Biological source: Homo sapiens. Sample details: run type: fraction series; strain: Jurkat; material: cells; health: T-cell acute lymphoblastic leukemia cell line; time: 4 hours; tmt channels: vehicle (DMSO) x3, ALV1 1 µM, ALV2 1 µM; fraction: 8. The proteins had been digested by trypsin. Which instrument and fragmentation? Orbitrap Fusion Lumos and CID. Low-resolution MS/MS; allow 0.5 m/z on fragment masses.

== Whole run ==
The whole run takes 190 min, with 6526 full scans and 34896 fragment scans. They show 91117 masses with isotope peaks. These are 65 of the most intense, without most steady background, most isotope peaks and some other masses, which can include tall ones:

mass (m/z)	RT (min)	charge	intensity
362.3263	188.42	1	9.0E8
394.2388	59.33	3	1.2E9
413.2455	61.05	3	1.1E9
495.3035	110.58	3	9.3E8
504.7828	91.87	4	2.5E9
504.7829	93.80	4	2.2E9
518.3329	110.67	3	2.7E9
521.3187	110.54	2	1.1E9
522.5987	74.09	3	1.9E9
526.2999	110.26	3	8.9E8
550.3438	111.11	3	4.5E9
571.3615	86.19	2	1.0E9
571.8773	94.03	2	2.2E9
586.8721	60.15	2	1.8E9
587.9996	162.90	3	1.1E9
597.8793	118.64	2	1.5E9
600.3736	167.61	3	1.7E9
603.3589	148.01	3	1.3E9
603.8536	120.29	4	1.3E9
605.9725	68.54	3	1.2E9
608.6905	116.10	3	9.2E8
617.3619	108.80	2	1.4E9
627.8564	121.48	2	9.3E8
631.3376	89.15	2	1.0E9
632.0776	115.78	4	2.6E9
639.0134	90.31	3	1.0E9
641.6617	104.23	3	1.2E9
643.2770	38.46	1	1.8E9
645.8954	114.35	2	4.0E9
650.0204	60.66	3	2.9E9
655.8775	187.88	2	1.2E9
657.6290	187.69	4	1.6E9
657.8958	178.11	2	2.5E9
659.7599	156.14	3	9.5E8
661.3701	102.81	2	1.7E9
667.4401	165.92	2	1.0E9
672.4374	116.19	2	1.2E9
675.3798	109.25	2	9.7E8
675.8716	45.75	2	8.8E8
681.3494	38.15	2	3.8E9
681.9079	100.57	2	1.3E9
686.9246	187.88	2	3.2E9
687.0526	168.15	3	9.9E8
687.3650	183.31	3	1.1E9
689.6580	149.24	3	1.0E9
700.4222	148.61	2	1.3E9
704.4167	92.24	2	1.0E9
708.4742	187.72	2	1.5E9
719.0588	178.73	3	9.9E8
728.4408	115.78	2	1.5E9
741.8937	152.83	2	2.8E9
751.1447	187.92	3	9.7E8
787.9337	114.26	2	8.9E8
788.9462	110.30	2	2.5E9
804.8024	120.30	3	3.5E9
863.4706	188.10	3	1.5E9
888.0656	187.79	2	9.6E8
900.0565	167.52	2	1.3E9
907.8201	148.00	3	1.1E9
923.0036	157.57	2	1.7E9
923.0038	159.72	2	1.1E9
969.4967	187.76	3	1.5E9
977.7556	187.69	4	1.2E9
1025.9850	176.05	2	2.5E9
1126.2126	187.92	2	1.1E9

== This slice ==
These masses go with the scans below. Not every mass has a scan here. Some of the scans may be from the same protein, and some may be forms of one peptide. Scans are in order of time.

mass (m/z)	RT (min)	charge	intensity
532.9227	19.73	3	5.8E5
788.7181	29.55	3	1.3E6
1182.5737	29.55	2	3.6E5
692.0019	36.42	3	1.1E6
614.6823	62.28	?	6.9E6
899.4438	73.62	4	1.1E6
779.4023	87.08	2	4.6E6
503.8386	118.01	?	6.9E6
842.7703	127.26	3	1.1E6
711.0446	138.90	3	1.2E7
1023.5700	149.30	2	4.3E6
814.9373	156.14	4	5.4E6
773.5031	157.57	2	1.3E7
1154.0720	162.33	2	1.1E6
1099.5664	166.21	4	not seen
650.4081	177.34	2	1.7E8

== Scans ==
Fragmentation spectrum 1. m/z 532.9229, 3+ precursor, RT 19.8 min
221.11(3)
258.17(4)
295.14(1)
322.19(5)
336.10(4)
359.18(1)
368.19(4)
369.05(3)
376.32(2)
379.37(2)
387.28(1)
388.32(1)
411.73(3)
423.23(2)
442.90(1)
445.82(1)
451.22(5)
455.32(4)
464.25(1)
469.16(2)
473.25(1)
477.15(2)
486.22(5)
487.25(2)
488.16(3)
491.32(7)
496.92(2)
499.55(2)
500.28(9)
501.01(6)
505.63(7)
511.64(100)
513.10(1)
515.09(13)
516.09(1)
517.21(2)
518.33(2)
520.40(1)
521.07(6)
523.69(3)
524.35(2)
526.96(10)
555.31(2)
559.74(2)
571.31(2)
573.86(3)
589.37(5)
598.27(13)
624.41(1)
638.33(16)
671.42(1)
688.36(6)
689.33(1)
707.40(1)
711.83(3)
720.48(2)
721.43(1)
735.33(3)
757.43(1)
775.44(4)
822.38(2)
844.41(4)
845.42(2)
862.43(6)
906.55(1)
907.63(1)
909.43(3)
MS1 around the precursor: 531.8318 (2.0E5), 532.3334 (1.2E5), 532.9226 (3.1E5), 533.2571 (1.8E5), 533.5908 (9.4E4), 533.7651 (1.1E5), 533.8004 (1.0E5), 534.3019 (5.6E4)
Interpretation: (tmt)-EETVSSHFEM(ox)R [very high, 99%]
Fragment annotation: 322.19 is y2 | 368.19 is y5²⁺ | 411.73 is y6²⁺ | 451.22 is y3 | 455.32 is y7²⁺ | 500.28 is b7²⁺ | 526.96 is parent-H2O³⁺ | 573.86 is b8²⁺ | 589.37 is b3 | 598.27 is y4 | 638.33 is b9²⁺ | 688.36 is b4 | 689.33 is b4 isotope | 711.83 is b10²⁺ | 735.33 is y5 | 775.44 is b5 | 844.41 is b6-H2O | 845.42 is b6-H2O isotope | 862.43 is b6 | 909.43 is y7

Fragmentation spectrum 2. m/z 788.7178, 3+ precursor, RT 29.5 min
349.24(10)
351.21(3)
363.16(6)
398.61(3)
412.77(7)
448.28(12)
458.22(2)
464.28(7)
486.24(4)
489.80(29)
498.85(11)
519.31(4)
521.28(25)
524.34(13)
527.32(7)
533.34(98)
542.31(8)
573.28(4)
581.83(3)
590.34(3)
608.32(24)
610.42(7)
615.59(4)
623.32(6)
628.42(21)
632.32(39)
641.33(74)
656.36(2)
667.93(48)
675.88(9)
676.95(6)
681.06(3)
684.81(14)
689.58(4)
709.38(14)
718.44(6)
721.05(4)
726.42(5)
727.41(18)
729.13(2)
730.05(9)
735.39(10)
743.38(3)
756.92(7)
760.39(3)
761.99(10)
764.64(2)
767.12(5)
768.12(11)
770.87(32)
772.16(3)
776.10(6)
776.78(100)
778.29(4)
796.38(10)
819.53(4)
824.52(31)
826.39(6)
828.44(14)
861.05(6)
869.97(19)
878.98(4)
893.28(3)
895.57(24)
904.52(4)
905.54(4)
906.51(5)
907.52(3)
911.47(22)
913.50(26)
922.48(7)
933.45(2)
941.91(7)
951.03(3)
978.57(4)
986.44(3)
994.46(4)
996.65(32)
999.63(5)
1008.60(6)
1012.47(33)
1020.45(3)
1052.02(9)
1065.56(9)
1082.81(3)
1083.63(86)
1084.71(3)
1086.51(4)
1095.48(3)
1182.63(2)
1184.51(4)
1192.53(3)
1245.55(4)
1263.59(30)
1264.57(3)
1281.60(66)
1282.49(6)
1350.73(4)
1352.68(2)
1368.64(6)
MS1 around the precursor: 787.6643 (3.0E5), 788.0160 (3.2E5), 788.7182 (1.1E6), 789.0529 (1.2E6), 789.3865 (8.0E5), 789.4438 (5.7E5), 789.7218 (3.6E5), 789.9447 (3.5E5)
Interpretation: (tmt)-PAETPVATSPTATDSTSGDSSR [very high, 99%]
Fragment annotation: 349.24 is y3 | 448.28 is b7²⁺ | 464.28 is y4 | 498.85 is b8²⁺ | 521.28 is y5 | 527.32 is b3 | 590.34 is y6-H2O | 608.32 is y6 | 610.42 is b4-H2O | 628.42 is b4 | 632.32 is b11-H2O²⁺ or y13-H2O²⁺ | 641.33 is y13²⁺ or b11²⁺ | 667.93 is b12-H2O²⁺ | 675.88 is y14-H2O²⁺ | 684.81 is y14²⁺ | 709.38 is y7 | 727.41 is b13²⁺ | 735.39 is y15²⁺ | 761.99 is y16-H2O²⁺ | 770.87 is y16²⁺ | 796.38 is y8 | 824.52 is b6 | 828.44 is b15²⁺ | 869.97 is b16-H2O²⁺ | 878.98 is b16²⁺ | 895.57 is b7 | 911.47 is y9 | 913.50 is b17-H2O²⁺ | 922.48 is b17²⁺ | 951.03 is b18²⁺ | 978.57 is b8-H2O | 994.46 is y10-H2O | 996.65 is b8 | 1012.47 is y10 | 1052.02 is b20²⁺ | 1065.56 is b9-H2O or y11-H2O | 1083.63 is b9 | 1084.71 is b9 isotope | 1184.51 is y12 | 1281.60 is y13 | 1282.49 is y13 isotope | 1352.68 is b12 | 1368.64 is y14

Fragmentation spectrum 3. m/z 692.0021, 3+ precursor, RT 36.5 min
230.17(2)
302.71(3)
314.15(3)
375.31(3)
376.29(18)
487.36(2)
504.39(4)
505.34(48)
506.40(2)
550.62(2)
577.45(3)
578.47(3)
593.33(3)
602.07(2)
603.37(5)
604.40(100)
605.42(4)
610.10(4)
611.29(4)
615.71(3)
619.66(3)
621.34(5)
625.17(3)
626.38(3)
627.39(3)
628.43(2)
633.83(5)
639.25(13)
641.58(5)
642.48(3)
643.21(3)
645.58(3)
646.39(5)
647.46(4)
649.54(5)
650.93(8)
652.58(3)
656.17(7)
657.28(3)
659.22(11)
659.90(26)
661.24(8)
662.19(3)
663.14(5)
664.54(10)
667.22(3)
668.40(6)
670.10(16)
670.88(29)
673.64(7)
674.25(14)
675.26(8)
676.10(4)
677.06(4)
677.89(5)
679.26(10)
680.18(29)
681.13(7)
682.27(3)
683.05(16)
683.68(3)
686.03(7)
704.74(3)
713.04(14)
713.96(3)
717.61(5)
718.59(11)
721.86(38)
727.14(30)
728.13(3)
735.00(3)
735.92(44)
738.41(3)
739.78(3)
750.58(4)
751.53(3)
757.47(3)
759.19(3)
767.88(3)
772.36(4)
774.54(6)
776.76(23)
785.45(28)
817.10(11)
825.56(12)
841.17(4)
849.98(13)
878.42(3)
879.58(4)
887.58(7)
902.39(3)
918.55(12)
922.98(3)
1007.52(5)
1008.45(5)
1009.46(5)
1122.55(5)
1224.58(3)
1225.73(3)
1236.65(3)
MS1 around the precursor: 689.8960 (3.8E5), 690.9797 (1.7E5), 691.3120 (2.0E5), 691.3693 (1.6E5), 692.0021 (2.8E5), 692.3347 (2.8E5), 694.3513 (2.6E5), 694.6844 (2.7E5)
Interpretation: NDANC(cam)IHM(ox)VDNGIVEK(tmt) [very high, 99%]
Fragment annotation: 230.17 is b2 | 376.29 is y1 | 505.34 is y2 | 506.40 is y2 isotope | 604.40 is y3 | 605.42 is y3 isotope | 650.93 is b11²⁺ | 679.26 is b12²⁺ | 717.61 is y4 | 727.14 is b13-H2O²⁺ | 735.92 is b13²⁺ | 774.54 is y5 | 776.76 is b14-H2O²⁺ or b14-NH3²⁺ | 785.45 is b14²⁺ | 825.56 is b7 | 849.98 is b15²⁺ | 922.98 is y14²⁺

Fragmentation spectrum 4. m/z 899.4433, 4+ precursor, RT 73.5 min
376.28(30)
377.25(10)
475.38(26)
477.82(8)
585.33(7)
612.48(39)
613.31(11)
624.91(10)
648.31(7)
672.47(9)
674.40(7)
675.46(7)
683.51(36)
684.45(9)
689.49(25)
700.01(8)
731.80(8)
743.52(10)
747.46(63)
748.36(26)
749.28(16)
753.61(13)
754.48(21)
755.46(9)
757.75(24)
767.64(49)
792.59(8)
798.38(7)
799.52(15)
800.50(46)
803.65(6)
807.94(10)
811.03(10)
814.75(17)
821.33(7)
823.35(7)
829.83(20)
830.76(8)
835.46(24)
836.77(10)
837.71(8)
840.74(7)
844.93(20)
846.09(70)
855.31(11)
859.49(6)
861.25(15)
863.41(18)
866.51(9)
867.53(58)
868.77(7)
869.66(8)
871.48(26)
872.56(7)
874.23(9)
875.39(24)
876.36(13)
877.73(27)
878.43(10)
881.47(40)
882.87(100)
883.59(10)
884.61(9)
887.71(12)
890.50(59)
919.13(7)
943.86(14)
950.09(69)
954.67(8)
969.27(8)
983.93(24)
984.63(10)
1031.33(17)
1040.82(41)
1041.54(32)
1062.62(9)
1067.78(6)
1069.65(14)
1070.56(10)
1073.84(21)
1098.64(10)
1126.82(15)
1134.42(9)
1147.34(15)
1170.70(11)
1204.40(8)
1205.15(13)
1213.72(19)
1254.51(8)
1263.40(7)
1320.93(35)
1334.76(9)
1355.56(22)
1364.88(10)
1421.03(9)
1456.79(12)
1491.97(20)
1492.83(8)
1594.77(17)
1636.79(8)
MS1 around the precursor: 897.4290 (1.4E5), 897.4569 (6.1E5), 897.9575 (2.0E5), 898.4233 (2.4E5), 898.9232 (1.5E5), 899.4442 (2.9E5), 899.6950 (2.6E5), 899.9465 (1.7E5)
Interpretation: (tmt)-TSITDSREEEGVSESEDGGGSSVDSLAAHVK(tmt) via the M+1 peak [very high, 99%]
Fragment annotation: 376.28 is y1 | 377.25 is y1 isotope | 475.38 is y2 | 477.82 is y7²⁺ | 612.48 is y3 | 613.31 is y3 isotope | 624.91 is b9²⁺ | 683.51 is y4 | 684.45 is y4 isotope | 689.49 is b10²⁺ | 747.46 is b5 | 748.36 is b5 isotope | 754.48 is y5 | 755.46 is y5 isotope | 767.64 is b12²⁺ | 811.03 is b13²⁺ | 867.53 is y6 | 919.13 is b15²⁺ | 950.09 is y26³⁺ | 954.67 is y7 | 1031.33 is y19²⁺ | 1040.82 is b29³⁺ or b17²⁺ | 1069.65 is y8 | 1070.56 is y8 isotope | 1073.84 is b30³⁺ | 1126.82 is b20²⁺ | 1213.72 is b22²⁺ | 1263.40 is b23²⁺ | 1320.93 is b24²⁺ | 1456.79 is y13 | 1491.97 is b28²⁺

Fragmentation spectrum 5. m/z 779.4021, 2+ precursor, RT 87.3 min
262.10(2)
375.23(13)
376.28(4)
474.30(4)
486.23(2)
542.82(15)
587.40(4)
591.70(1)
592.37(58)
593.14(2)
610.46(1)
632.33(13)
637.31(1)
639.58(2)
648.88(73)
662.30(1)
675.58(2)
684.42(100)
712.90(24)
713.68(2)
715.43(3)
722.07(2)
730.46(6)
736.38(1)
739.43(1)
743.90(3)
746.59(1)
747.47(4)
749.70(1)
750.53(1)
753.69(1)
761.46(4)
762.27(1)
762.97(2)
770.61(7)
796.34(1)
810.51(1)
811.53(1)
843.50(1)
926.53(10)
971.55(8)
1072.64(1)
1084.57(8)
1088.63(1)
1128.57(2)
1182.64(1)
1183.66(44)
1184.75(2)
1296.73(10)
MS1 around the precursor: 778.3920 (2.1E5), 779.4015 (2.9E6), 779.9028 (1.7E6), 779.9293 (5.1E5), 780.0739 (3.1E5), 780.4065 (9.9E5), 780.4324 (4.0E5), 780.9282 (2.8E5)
Interpretation: (tmt)-ETGDPGGQLVLAGD [high, 90%]
Fragment annotation: 262.10 is y3 | 375.23 is y4 | 376.28 is y4 isotope | 474.30 is y5 | 587.40 is y6 | 632.33 is b4 | 715.43 is y7 | 770.61 is parent-H2O²⁺ | 926.53 is y10 | 971.55 is b8 | 1084.57 is b9 | 1183.66 is b10 | 1184.75 is b10 isotope | 1296.73 is b11

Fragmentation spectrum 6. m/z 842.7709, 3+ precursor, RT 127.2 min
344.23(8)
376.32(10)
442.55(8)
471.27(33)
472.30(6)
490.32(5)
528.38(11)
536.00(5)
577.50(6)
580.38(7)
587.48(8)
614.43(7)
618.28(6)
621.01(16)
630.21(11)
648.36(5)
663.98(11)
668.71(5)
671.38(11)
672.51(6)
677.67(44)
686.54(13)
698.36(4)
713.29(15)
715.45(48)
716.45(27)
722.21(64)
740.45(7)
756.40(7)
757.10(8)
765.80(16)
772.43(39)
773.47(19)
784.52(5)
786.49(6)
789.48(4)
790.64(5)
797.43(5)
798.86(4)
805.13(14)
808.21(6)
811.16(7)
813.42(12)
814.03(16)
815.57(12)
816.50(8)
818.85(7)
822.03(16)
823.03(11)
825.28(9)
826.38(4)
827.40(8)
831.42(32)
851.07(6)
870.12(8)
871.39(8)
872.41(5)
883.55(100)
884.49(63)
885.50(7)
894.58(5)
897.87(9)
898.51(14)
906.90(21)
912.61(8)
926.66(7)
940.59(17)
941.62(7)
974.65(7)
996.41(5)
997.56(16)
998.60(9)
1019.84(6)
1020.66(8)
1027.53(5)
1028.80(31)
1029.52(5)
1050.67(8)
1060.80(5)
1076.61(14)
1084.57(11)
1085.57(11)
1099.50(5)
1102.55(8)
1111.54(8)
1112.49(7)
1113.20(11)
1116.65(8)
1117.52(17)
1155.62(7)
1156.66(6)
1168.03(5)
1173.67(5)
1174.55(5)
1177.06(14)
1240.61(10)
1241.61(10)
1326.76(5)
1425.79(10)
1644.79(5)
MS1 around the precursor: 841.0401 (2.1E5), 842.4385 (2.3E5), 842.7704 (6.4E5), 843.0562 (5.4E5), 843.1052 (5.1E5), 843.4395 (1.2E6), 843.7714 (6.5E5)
Interpretation: (tmt)-NPSPFPASSGSLASNPAPFPAGAR [very high, 99%]
Fragment annotation: 344.23 is b1 | 442.55 is y9²⁺ | 471.27 is y5 | 472.30 is y5 isotope | 528.38 is b3 | 618.28 is y6 | 686.54 is b12²⁺ | 715.45 is y7 | 716.45 is y7 isotope | 722.21 is b13²⁺ | 756.40 is b14-H2O²⁺ | 765.80 is b14²⁺ | 772.43 is b5 | 773.47 is b5 isotope | 786.49 is y8 | 813.42 is b15-H2O²⁺ | 871.39 is b16²⁺ | 883.55 is y9 | 884.49 is y9 isotope | 906.90 is b17²⁺ | 940.59 is b7 | 941.62 is b7 isotope | 997.56 is y10 | 998.60 is y10 isotope | 1027.53 is b8 | 1028.80 is b19²⁺ | 1084.57 is y11 | 1155.62 is y12 | 1156.66 is y12 isotope | 1177.06 is b23²⁺ | 1240.61 is b11-H2O | 1425.79 is b13-NH3

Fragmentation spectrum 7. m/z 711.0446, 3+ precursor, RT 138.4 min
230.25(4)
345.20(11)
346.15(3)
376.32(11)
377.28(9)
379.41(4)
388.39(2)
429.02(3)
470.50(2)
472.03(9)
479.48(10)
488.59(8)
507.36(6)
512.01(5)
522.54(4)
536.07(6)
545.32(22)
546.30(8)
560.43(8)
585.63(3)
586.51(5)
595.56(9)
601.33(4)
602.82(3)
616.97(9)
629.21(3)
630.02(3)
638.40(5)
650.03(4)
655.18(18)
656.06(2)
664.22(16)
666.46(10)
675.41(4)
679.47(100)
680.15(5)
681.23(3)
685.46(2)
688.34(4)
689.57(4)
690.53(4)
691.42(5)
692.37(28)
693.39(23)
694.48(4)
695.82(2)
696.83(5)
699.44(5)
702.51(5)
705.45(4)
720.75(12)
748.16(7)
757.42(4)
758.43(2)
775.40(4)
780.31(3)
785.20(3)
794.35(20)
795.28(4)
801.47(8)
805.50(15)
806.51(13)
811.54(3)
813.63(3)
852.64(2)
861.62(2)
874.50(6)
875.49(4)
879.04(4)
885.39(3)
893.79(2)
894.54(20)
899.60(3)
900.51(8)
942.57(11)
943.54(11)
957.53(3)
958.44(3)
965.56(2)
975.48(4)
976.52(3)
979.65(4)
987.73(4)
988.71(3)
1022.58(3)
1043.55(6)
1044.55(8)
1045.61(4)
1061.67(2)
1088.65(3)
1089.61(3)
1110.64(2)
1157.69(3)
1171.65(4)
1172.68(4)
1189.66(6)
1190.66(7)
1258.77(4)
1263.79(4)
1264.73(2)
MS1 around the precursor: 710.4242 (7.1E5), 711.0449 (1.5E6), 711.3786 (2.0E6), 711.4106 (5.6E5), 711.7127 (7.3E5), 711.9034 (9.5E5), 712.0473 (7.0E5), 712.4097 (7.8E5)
Interpretation: (tmt)-N(deam)GGTQSVTLTHLFPLC(cam)R [high, 95%]
Fragment annotation: 345.20 is b1 | 472.03 is y7²⁺ | 479.48 is b8-H2O²⁺ | 488.59 is b8²⁺ | 545.32 is y4 | 546.30 is y4 isotope | 595.56 is b10²⁺ | 664.22 is b11²⁺ | 688.34 is b5 | 692.37 is y5 | 720.75 is b12²⁺ | 757.42 is b6-H2O | 775.40 is b6 | 794.35 is b13²⁺ | 805.50 is y6 | 874.50 is b7 | 875.49 is b7 isotope | 942.57 is y7 | 957.53 is b8-H2O | 975.48 is b8 | 976.52 is b8 isotope | 1043.55 is y8 | 1088.65 is b9 | 1171.65 is b10-H2O | 1189.66 is b10

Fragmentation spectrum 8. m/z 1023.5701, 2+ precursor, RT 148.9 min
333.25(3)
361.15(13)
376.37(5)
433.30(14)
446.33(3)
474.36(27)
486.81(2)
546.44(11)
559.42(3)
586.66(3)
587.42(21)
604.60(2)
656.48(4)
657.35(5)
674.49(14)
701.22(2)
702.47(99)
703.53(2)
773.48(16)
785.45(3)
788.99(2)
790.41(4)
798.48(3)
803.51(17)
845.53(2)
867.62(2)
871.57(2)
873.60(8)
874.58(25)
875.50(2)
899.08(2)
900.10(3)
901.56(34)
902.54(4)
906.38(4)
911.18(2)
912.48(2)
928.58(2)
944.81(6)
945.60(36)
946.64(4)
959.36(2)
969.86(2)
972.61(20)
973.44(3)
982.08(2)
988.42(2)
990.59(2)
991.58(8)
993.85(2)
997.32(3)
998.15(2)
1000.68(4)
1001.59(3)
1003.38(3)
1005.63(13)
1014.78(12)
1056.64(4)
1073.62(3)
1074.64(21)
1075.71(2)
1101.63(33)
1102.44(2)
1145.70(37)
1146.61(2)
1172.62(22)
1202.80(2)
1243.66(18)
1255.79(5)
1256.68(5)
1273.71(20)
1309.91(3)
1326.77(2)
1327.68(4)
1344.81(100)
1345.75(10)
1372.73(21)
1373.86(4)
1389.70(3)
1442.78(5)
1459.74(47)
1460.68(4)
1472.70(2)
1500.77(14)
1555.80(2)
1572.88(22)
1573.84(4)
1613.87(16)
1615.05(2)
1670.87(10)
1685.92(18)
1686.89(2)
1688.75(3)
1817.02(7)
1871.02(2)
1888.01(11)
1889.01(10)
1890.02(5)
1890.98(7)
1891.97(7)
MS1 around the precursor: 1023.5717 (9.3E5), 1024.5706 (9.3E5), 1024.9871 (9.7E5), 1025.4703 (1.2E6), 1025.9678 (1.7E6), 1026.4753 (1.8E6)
Interpretation: (tmt)-MLIDAQAEAAEQLGK(tmt) [very high, 99%]
Fragment annotation: 333.25 is a1 | 361.15 is b1 | 376.37 is y1 | 433.30 is y2 | 446.33 is a2 | 474.36 is b2 | 546.44 is y3 | 559.42 is a3 | 587.42 is b3 | 656.48 is y4-H2O | 674.49 is y4 | 702.47 is b4 | 703.53 is b4 isotope | 773.48 is b5 | 785.45 is y5-H2O | 803.51 is y5 | 873.60 is a6 | 874.58 is y6 | 875.50 is y6 isotope | 901.56 is b6 | 902.54 is b6 isotope | 928.58 is y7-NH3 | 945.60 is y7 | 946.64 is y7 isotope | 972.61 is b7 | 973.44 is b7 isotope | 1014.78 is parent-H2O²⁺ | 1056.64 is y8-H2O | 1073.62 is a8 | 1074.64 is y8 | 1075.71 is y8 isotope | 1101.63 is b8 | 1102.44 is b8 isotope | 1145.70 is y9 | 1146.61 is y9 isotope | 1172.62 is b9 | 1243.66 is b10 | 1255.79 is y10-H2O | 1256.68 is y10-NH3 | 1273.71 is y10 | 1326.77 is y11-H2O | 1327.68 is y11-NH3 | 1344.81 is y11 | 1345.75 is y11 isotope | 1372.73 is b11 | 1373.86 is b11 isotope | 1442.78 is y12-NH3 | 1459.74 is y12 | 1460.68 is y12 isotope | 1500.77 is b12 | 1555.80 is y13-NH3 | 1572.88 is y13 | 1573.84 is y13 isotope | 1613.87 is b13 | 1615.05 is b13 isotope | 1670.87 is b14 | 1685.92 is y14 | 1686.89 is y14 isotope

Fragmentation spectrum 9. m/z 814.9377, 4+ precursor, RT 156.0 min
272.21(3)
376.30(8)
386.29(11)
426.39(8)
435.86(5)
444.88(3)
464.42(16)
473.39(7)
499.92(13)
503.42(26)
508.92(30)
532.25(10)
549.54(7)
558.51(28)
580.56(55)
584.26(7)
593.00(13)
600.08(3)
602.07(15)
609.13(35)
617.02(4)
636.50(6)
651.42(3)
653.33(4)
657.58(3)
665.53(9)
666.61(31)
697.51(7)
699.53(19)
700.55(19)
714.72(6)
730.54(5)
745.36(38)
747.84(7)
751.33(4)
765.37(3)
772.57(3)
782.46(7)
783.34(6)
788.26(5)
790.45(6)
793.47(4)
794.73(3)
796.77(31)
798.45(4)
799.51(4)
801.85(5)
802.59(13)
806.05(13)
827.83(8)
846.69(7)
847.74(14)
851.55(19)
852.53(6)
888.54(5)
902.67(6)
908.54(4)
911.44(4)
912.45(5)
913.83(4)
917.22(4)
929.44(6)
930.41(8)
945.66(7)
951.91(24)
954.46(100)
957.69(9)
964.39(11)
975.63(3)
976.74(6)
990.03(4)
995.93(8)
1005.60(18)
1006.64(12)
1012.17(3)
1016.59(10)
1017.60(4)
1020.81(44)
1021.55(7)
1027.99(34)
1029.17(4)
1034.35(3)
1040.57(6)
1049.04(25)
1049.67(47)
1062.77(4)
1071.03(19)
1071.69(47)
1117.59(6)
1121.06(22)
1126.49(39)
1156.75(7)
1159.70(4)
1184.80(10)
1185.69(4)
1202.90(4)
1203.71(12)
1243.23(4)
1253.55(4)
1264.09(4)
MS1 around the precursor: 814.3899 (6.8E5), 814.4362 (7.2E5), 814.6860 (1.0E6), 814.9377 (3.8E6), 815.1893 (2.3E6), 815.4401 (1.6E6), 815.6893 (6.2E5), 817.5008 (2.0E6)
Interpretation: (tmt)-GMNPTGTGAVSFPRPGGLLGPGPGPGPTLNPR via the M+1 peak [very high, 99%]
Fragment annotation: 272.21 is y2 | 386.29 is y3 | 503.42 is y10²⁺ | 508.92 is b9²⁺ | 532.25 is b3 | 558.51 is b10²⁺ | 580.56 is y12²⁺ | 602.07 is b11²⁺ | 609.13 is y13²⁺ | 665.53 is y14²⁺ | 697.51 is y6 | 851.55 is y8 | 852.53 is y8 isotope | 888.54 is b7 | 908.54 is y9 | 954.46 is y20²⁺ | 964.39 is b18²⁺ | 1005.60 is y10 | 1006.64 is y10 isotope | 1016.59 is b9 | 1017.60 is b9 isotope | 1020.81 is b19²⁺ | 1027.99 is y21²⁺ | 1049.04 is b20²⁺ | 1071.03 is y22²⁺ | 1121.06 is y23²⁺ | 1126.49 is b22²⁺ | 1159.70 is y12 | 1184.80 is y25²⁺

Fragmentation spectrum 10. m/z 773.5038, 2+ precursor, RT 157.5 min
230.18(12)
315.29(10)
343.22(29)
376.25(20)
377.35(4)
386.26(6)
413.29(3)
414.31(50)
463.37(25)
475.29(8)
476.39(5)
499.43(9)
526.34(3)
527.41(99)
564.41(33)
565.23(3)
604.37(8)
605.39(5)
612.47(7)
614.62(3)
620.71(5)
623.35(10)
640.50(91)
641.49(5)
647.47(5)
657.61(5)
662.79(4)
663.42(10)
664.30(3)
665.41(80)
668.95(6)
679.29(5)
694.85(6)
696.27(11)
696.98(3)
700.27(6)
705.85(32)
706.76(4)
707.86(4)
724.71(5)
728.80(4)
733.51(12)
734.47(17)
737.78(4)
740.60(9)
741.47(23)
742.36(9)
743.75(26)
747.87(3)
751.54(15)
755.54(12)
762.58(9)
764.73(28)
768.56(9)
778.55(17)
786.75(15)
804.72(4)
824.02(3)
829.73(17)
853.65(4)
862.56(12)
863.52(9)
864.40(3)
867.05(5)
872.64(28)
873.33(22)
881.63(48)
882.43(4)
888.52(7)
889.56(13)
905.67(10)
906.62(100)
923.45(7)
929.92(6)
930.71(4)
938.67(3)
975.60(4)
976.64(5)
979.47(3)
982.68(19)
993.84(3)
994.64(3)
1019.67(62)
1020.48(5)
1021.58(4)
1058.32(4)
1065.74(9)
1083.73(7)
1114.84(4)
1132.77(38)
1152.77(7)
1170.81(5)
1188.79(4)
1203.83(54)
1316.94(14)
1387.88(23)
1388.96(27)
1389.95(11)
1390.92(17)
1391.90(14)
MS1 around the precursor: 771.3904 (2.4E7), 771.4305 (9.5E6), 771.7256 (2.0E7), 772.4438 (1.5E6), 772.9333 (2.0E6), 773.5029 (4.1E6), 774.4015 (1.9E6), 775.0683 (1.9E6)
Interpretation: (tmt)-LALIQITTSK(tmt) [very high, 99%]
Fragment annotation: 315.29 is a1 | 343.22 is b1 | 376.25 is y1 | 377.35 is y1 isotope | 386.26 is a2 | 414.31 is b2 | 463.37 is y2 | 499.43 is a3 | 527.41 is b3 | 564.41 is y3 | 565.23 is y3 isotope | 612.47 is a4 | 640.50 is b4 | 641.49 is b4 isotope | 647.47 is y4-H2O | 665.41 is y4 | 740.60 is a5 | 751.54 is b5-NH3 | 764.73 is parent-H2O²⁺ | 768.56 is b5 | 778.55 is y5 | 853.65 is a6 | 881.63 is b6 | 888.52 is y6-H2O | 889.56 is y6-NH3 | 906.62 is y6 | 982.68 is b7 | 1019.67 is y7 | 1020.48 is y7 isotope | 1065.74 is b8-H2O | 1083.73 is b8 | 1114.84 is y8-H2O | 1132.77 is y8 | 1152.77 is b9-H2O | 1170.81 is b9 | 1203.83 is y9

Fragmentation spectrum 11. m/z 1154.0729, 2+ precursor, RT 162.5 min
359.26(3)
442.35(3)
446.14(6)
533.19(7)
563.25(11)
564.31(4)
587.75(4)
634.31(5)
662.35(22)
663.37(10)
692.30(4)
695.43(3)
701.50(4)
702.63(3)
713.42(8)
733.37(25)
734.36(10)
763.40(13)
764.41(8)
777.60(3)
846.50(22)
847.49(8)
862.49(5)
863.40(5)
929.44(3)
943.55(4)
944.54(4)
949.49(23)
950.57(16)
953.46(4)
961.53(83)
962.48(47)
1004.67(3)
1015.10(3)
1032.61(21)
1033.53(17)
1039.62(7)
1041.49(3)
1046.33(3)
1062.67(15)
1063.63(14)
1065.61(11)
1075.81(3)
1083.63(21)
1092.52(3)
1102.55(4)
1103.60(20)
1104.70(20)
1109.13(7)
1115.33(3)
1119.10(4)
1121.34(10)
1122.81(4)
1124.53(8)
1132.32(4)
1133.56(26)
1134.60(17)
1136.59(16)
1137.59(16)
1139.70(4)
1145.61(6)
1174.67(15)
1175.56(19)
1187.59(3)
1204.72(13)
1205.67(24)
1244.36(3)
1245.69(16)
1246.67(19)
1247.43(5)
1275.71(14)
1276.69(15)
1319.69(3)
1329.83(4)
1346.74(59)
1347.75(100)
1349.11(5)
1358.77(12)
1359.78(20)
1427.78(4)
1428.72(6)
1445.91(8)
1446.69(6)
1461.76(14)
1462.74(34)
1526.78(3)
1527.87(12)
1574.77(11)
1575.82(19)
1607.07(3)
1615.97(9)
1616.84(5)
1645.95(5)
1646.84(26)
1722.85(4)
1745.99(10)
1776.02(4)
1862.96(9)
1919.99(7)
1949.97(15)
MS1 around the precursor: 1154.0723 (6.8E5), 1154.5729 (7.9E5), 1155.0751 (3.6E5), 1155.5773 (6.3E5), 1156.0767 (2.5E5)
Interpretation: (tmt)-ESSEALDAAAALSVAEC(cam)VER [very high, 99%]
Fragment annotation: 359.26 is b1 | 533.19 is b3 | 563.25 is y4 | 564.31 is y4 isotope | 634.31 is a4 | 662.35 is b4 | 663.37 is b4 isotope | 692.30 is y5 | 733.37 is b5 | 734.36 is b5 isotope | 763.40 is y6 | 764.41 is y6 isotope | 846.50 is b6 | 847.49 is b6 isotope | 862.49 is y7 | 943.55 is b7-H2O | 949.49 is y8 | 950.57 is y8 isotope | 961.53 is b7 | 962.48 is b7 isotope | 1004.67 is a8 | 1032.61 is b8 | 1033.53 is b8 isotope | 1062.67 is y9 | 1103.60 is b9 | 1133.56 is y10 | 1134.60 is y10 isotope | 1174.67 is b10 | 1187.59 is y11-NH3 | 1204.72 is y11 | 1245.69 is b11 | 1275.71 is y12 | 1346.74 is y13 | 1358.77 is b12 | 1427.78 is b13-H2O | 1428.72 is b13-NH3 | 1445.91 is b13 | 1461.76 is y14 | 1526.78 is b14-H2O | 1574.77 is y15 | 1615.97 is b15 | 1616.84 is b15 isotope | 1645.95 is y16

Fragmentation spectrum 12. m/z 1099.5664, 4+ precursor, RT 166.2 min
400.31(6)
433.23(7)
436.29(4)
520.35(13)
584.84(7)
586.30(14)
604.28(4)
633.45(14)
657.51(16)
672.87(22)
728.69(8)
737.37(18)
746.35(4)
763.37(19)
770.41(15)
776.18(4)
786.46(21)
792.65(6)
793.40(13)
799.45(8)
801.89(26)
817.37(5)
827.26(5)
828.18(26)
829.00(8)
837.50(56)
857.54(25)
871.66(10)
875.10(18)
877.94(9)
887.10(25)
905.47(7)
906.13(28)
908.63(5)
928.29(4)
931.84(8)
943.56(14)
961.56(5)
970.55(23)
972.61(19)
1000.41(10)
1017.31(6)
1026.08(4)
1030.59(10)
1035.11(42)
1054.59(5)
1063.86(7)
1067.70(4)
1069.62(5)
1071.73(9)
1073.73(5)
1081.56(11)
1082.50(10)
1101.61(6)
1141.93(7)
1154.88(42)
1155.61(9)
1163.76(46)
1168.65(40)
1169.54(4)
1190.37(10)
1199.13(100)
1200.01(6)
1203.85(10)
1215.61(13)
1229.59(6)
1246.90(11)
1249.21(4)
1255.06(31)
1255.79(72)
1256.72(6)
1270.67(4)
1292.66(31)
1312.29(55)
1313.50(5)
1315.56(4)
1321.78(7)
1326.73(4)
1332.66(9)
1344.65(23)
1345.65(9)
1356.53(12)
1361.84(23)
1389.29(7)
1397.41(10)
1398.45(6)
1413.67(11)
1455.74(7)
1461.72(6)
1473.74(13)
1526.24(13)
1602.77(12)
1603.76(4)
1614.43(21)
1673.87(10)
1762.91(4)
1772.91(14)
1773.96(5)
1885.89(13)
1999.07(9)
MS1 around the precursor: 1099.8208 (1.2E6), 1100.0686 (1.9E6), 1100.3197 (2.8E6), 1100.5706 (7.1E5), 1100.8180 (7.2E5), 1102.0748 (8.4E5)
Interpretation: (tmt)-VAWAEADENEEEAVILAQEEEGVEK(tmt)PAETHLSGK(tmt) [very high, 99%]
Fragment annotation: 400.31 is b2 | 433.23 is y2 | 436.29 is y6²⁺ | 520.35 is y3 | 584.84 is y9²⁺ | 586.30 is b3 | 633.45 is y4 | 657.51 is b4 | 672.87 is b10²⁺ | 737.37 is b11²⁺ | 770.41 is y5 | 786.46 is b5 | 801.89 is b12²⁺ | 828.18 is y11²⁺ | 837.50 is y19³⁺ or b13²⁺ | 857.54 is b6 | 871.66 is y6 | 887.10 is b14²⁺ | 906.13 is y13²⁺ | 943.56 is b15²⁺ | 970.55 is y14²⁺ | 972.61 is b7 | 1035.11 is y15²⁺ | 1054.59 is y8-NH3 | 1071.73 is y8 | 1101.61 is b8 | 1154.88 is y17-H2O²⁺ or b19-H2O²⁺ | 1163.76 is y17²⁺ | 1168.65 is y9 | 1169.54 is y9 isotope | 1190.37 is y18-H2O²⁺ | 1199.13 is y18²⁺ | 1215.61 is b9 | 1246.90 is y19-H2O²⁺ or y30³⁺ | 1255.06 is b30³⁺ | 1255.79 is y19²⁺ | 1270.67 is y31³⁺ | 1292.66 is b31³⁺ or b21²⁺ | 1312.29 is y20²⁺ | 1332.66 is y32³⁺ | 1344.65 is b10 | 1345.65 is b10 isotope | 1356.53 is y33³⁺ | 1361.84 is y21²⁺ | 1397.41 is y22²⁺ | 1455.74 is b11-H2O | 1461.72 is y23²⁺ | 1473.74 is b11 | 1526.24 is y24²⁺ | 1602.77 is b12 | 1603.76 is b12 isotope | 1614.43 is b25²⁺ | 1673.87 is b13 | 1762.91 is b28²⁺ | 1772.91 is b14 | 1773.96 is b14 isotope | 1885.89 is b15

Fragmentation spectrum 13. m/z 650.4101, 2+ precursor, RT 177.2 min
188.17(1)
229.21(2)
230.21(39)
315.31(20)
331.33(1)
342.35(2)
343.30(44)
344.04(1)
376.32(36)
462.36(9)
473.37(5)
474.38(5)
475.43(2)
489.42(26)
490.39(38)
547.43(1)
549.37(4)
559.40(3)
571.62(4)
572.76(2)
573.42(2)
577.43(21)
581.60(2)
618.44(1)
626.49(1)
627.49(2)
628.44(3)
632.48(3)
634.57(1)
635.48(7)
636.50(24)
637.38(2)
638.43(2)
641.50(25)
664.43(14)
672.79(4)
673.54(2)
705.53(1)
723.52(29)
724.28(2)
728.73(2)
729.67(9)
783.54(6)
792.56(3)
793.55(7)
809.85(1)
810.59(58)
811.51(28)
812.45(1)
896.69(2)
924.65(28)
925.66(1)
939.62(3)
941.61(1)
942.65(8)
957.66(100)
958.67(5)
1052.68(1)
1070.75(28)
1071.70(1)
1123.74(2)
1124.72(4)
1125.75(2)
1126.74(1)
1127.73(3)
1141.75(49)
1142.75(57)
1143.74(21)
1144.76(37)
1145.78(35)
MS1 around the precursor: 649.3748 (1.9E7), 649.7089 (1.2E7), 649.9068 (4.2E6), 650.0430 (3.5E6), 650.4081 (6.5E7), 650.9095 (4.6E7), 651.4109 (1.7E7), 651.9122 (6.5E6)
Interpretation: (tmt)-LFSSFLK(tmt) [high, 95%]
Fragment annotation: 315.31 is a1 | 343.30 is b1 | 376.32 is y1 | 462.36 is a2 | 473.37 is b2-NH3 | 489.42 is y2 | 490.39 is b2 | 549.37 is a3 | 559.40 is b3-H2O | 577.43 is b3 | 636.50 is y3 | 637.38 is y3 isotope | 641.50 is parent-H2O²⁺ | 664.43 is b4 | 723.52 is y4 | 783.54 is a5 | 792.56 is y5-H2O | 810.59 is y5 | 896.69 is a6 | 924.65 is b6 | 925.66 is b6 isotope | 939.62 is y6-H2O | 957.66 is y6 | 958.67 is y6 isotope

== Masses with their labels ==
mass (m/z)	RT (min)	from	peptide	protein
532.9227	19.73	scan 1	(tmt)-EETVSSHFEM(ox)R	GOLGA4
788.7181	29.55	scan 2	(tmt)-PAETPVATSPTATDSTSGDSSR	RAD23B
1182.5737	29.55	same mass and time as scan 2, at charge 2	(tmt)-PAETPVATSPTATDSTSGDSSR	RAD23B
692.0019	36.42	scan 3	NDANC(cam)IHM(ox)VDNGIVEK(tmt)	RAP1GDS1
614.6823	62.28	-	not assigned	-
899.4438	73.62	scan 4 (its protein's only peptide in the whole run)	(tmt)-TSITDSREEEGVSESEDGGGSSVDSLAAHVK(tmt) via the M+1 peak	ALMS1 (rests on one peptide)
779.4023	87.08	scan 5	(tmt)-ETGDPGGQLVLAGD	MOV10
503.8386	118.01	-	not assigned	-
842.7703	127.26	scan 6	(tmt)-NPSPFPASSGSLASNPAPFPAGAR	DERPC
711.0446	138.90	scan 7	(tmt)-N(deam)GGTQSVTLTHLFPLC(cam)R	MOV10
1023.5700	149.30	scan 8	(tmt)-MLIDAQAEAAEQLGK(tmt)	RAP1GDS1
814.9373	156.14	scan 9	(tmt)-GMNPTGTGAVSFPRPGGLLGPGPGPGPTLNPR via the M+1 peak	DERPC
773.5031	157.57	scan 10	(tmt)-LALIQITTSK(tmt)	BBS7
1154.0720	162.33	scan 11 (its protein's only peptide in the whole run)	(tmt)-ESSEALDAAAALSVAEC(cam)VER	NAB1 (rests on one peptide)
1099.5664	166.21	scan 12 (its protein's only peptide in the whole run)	(tmt)-VAWAEADENEEEAVILAQEEEGVEK(tmt)PAETHLSGK(tmt)	DDRGK1 (rests on one peptide)
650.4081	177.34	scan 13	(tmt)-LFSSFLK(tmt)	EPB41

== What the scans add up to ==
- Scans 3 and 8: 2 peptides of Rap1 GTPase-GDP dissociation stimulator 1 (RAP1GDS1, P52306). These scans cover residues 346-361 and 428-442 of its 607 residues.
- Scans 5 and 7: 2 peptides of Helicase MOV-10 (MOV10, Q9HCE1). These scans cover residues 157-173 and 667-680 of its 1003 residues.
- Scans 6 and 9: 2 peptides of Decreased expression in renal and prostate cancer protein (DERPC, P0CG12). These scans cover residues 68-91 and 101-132 of its 524 residues.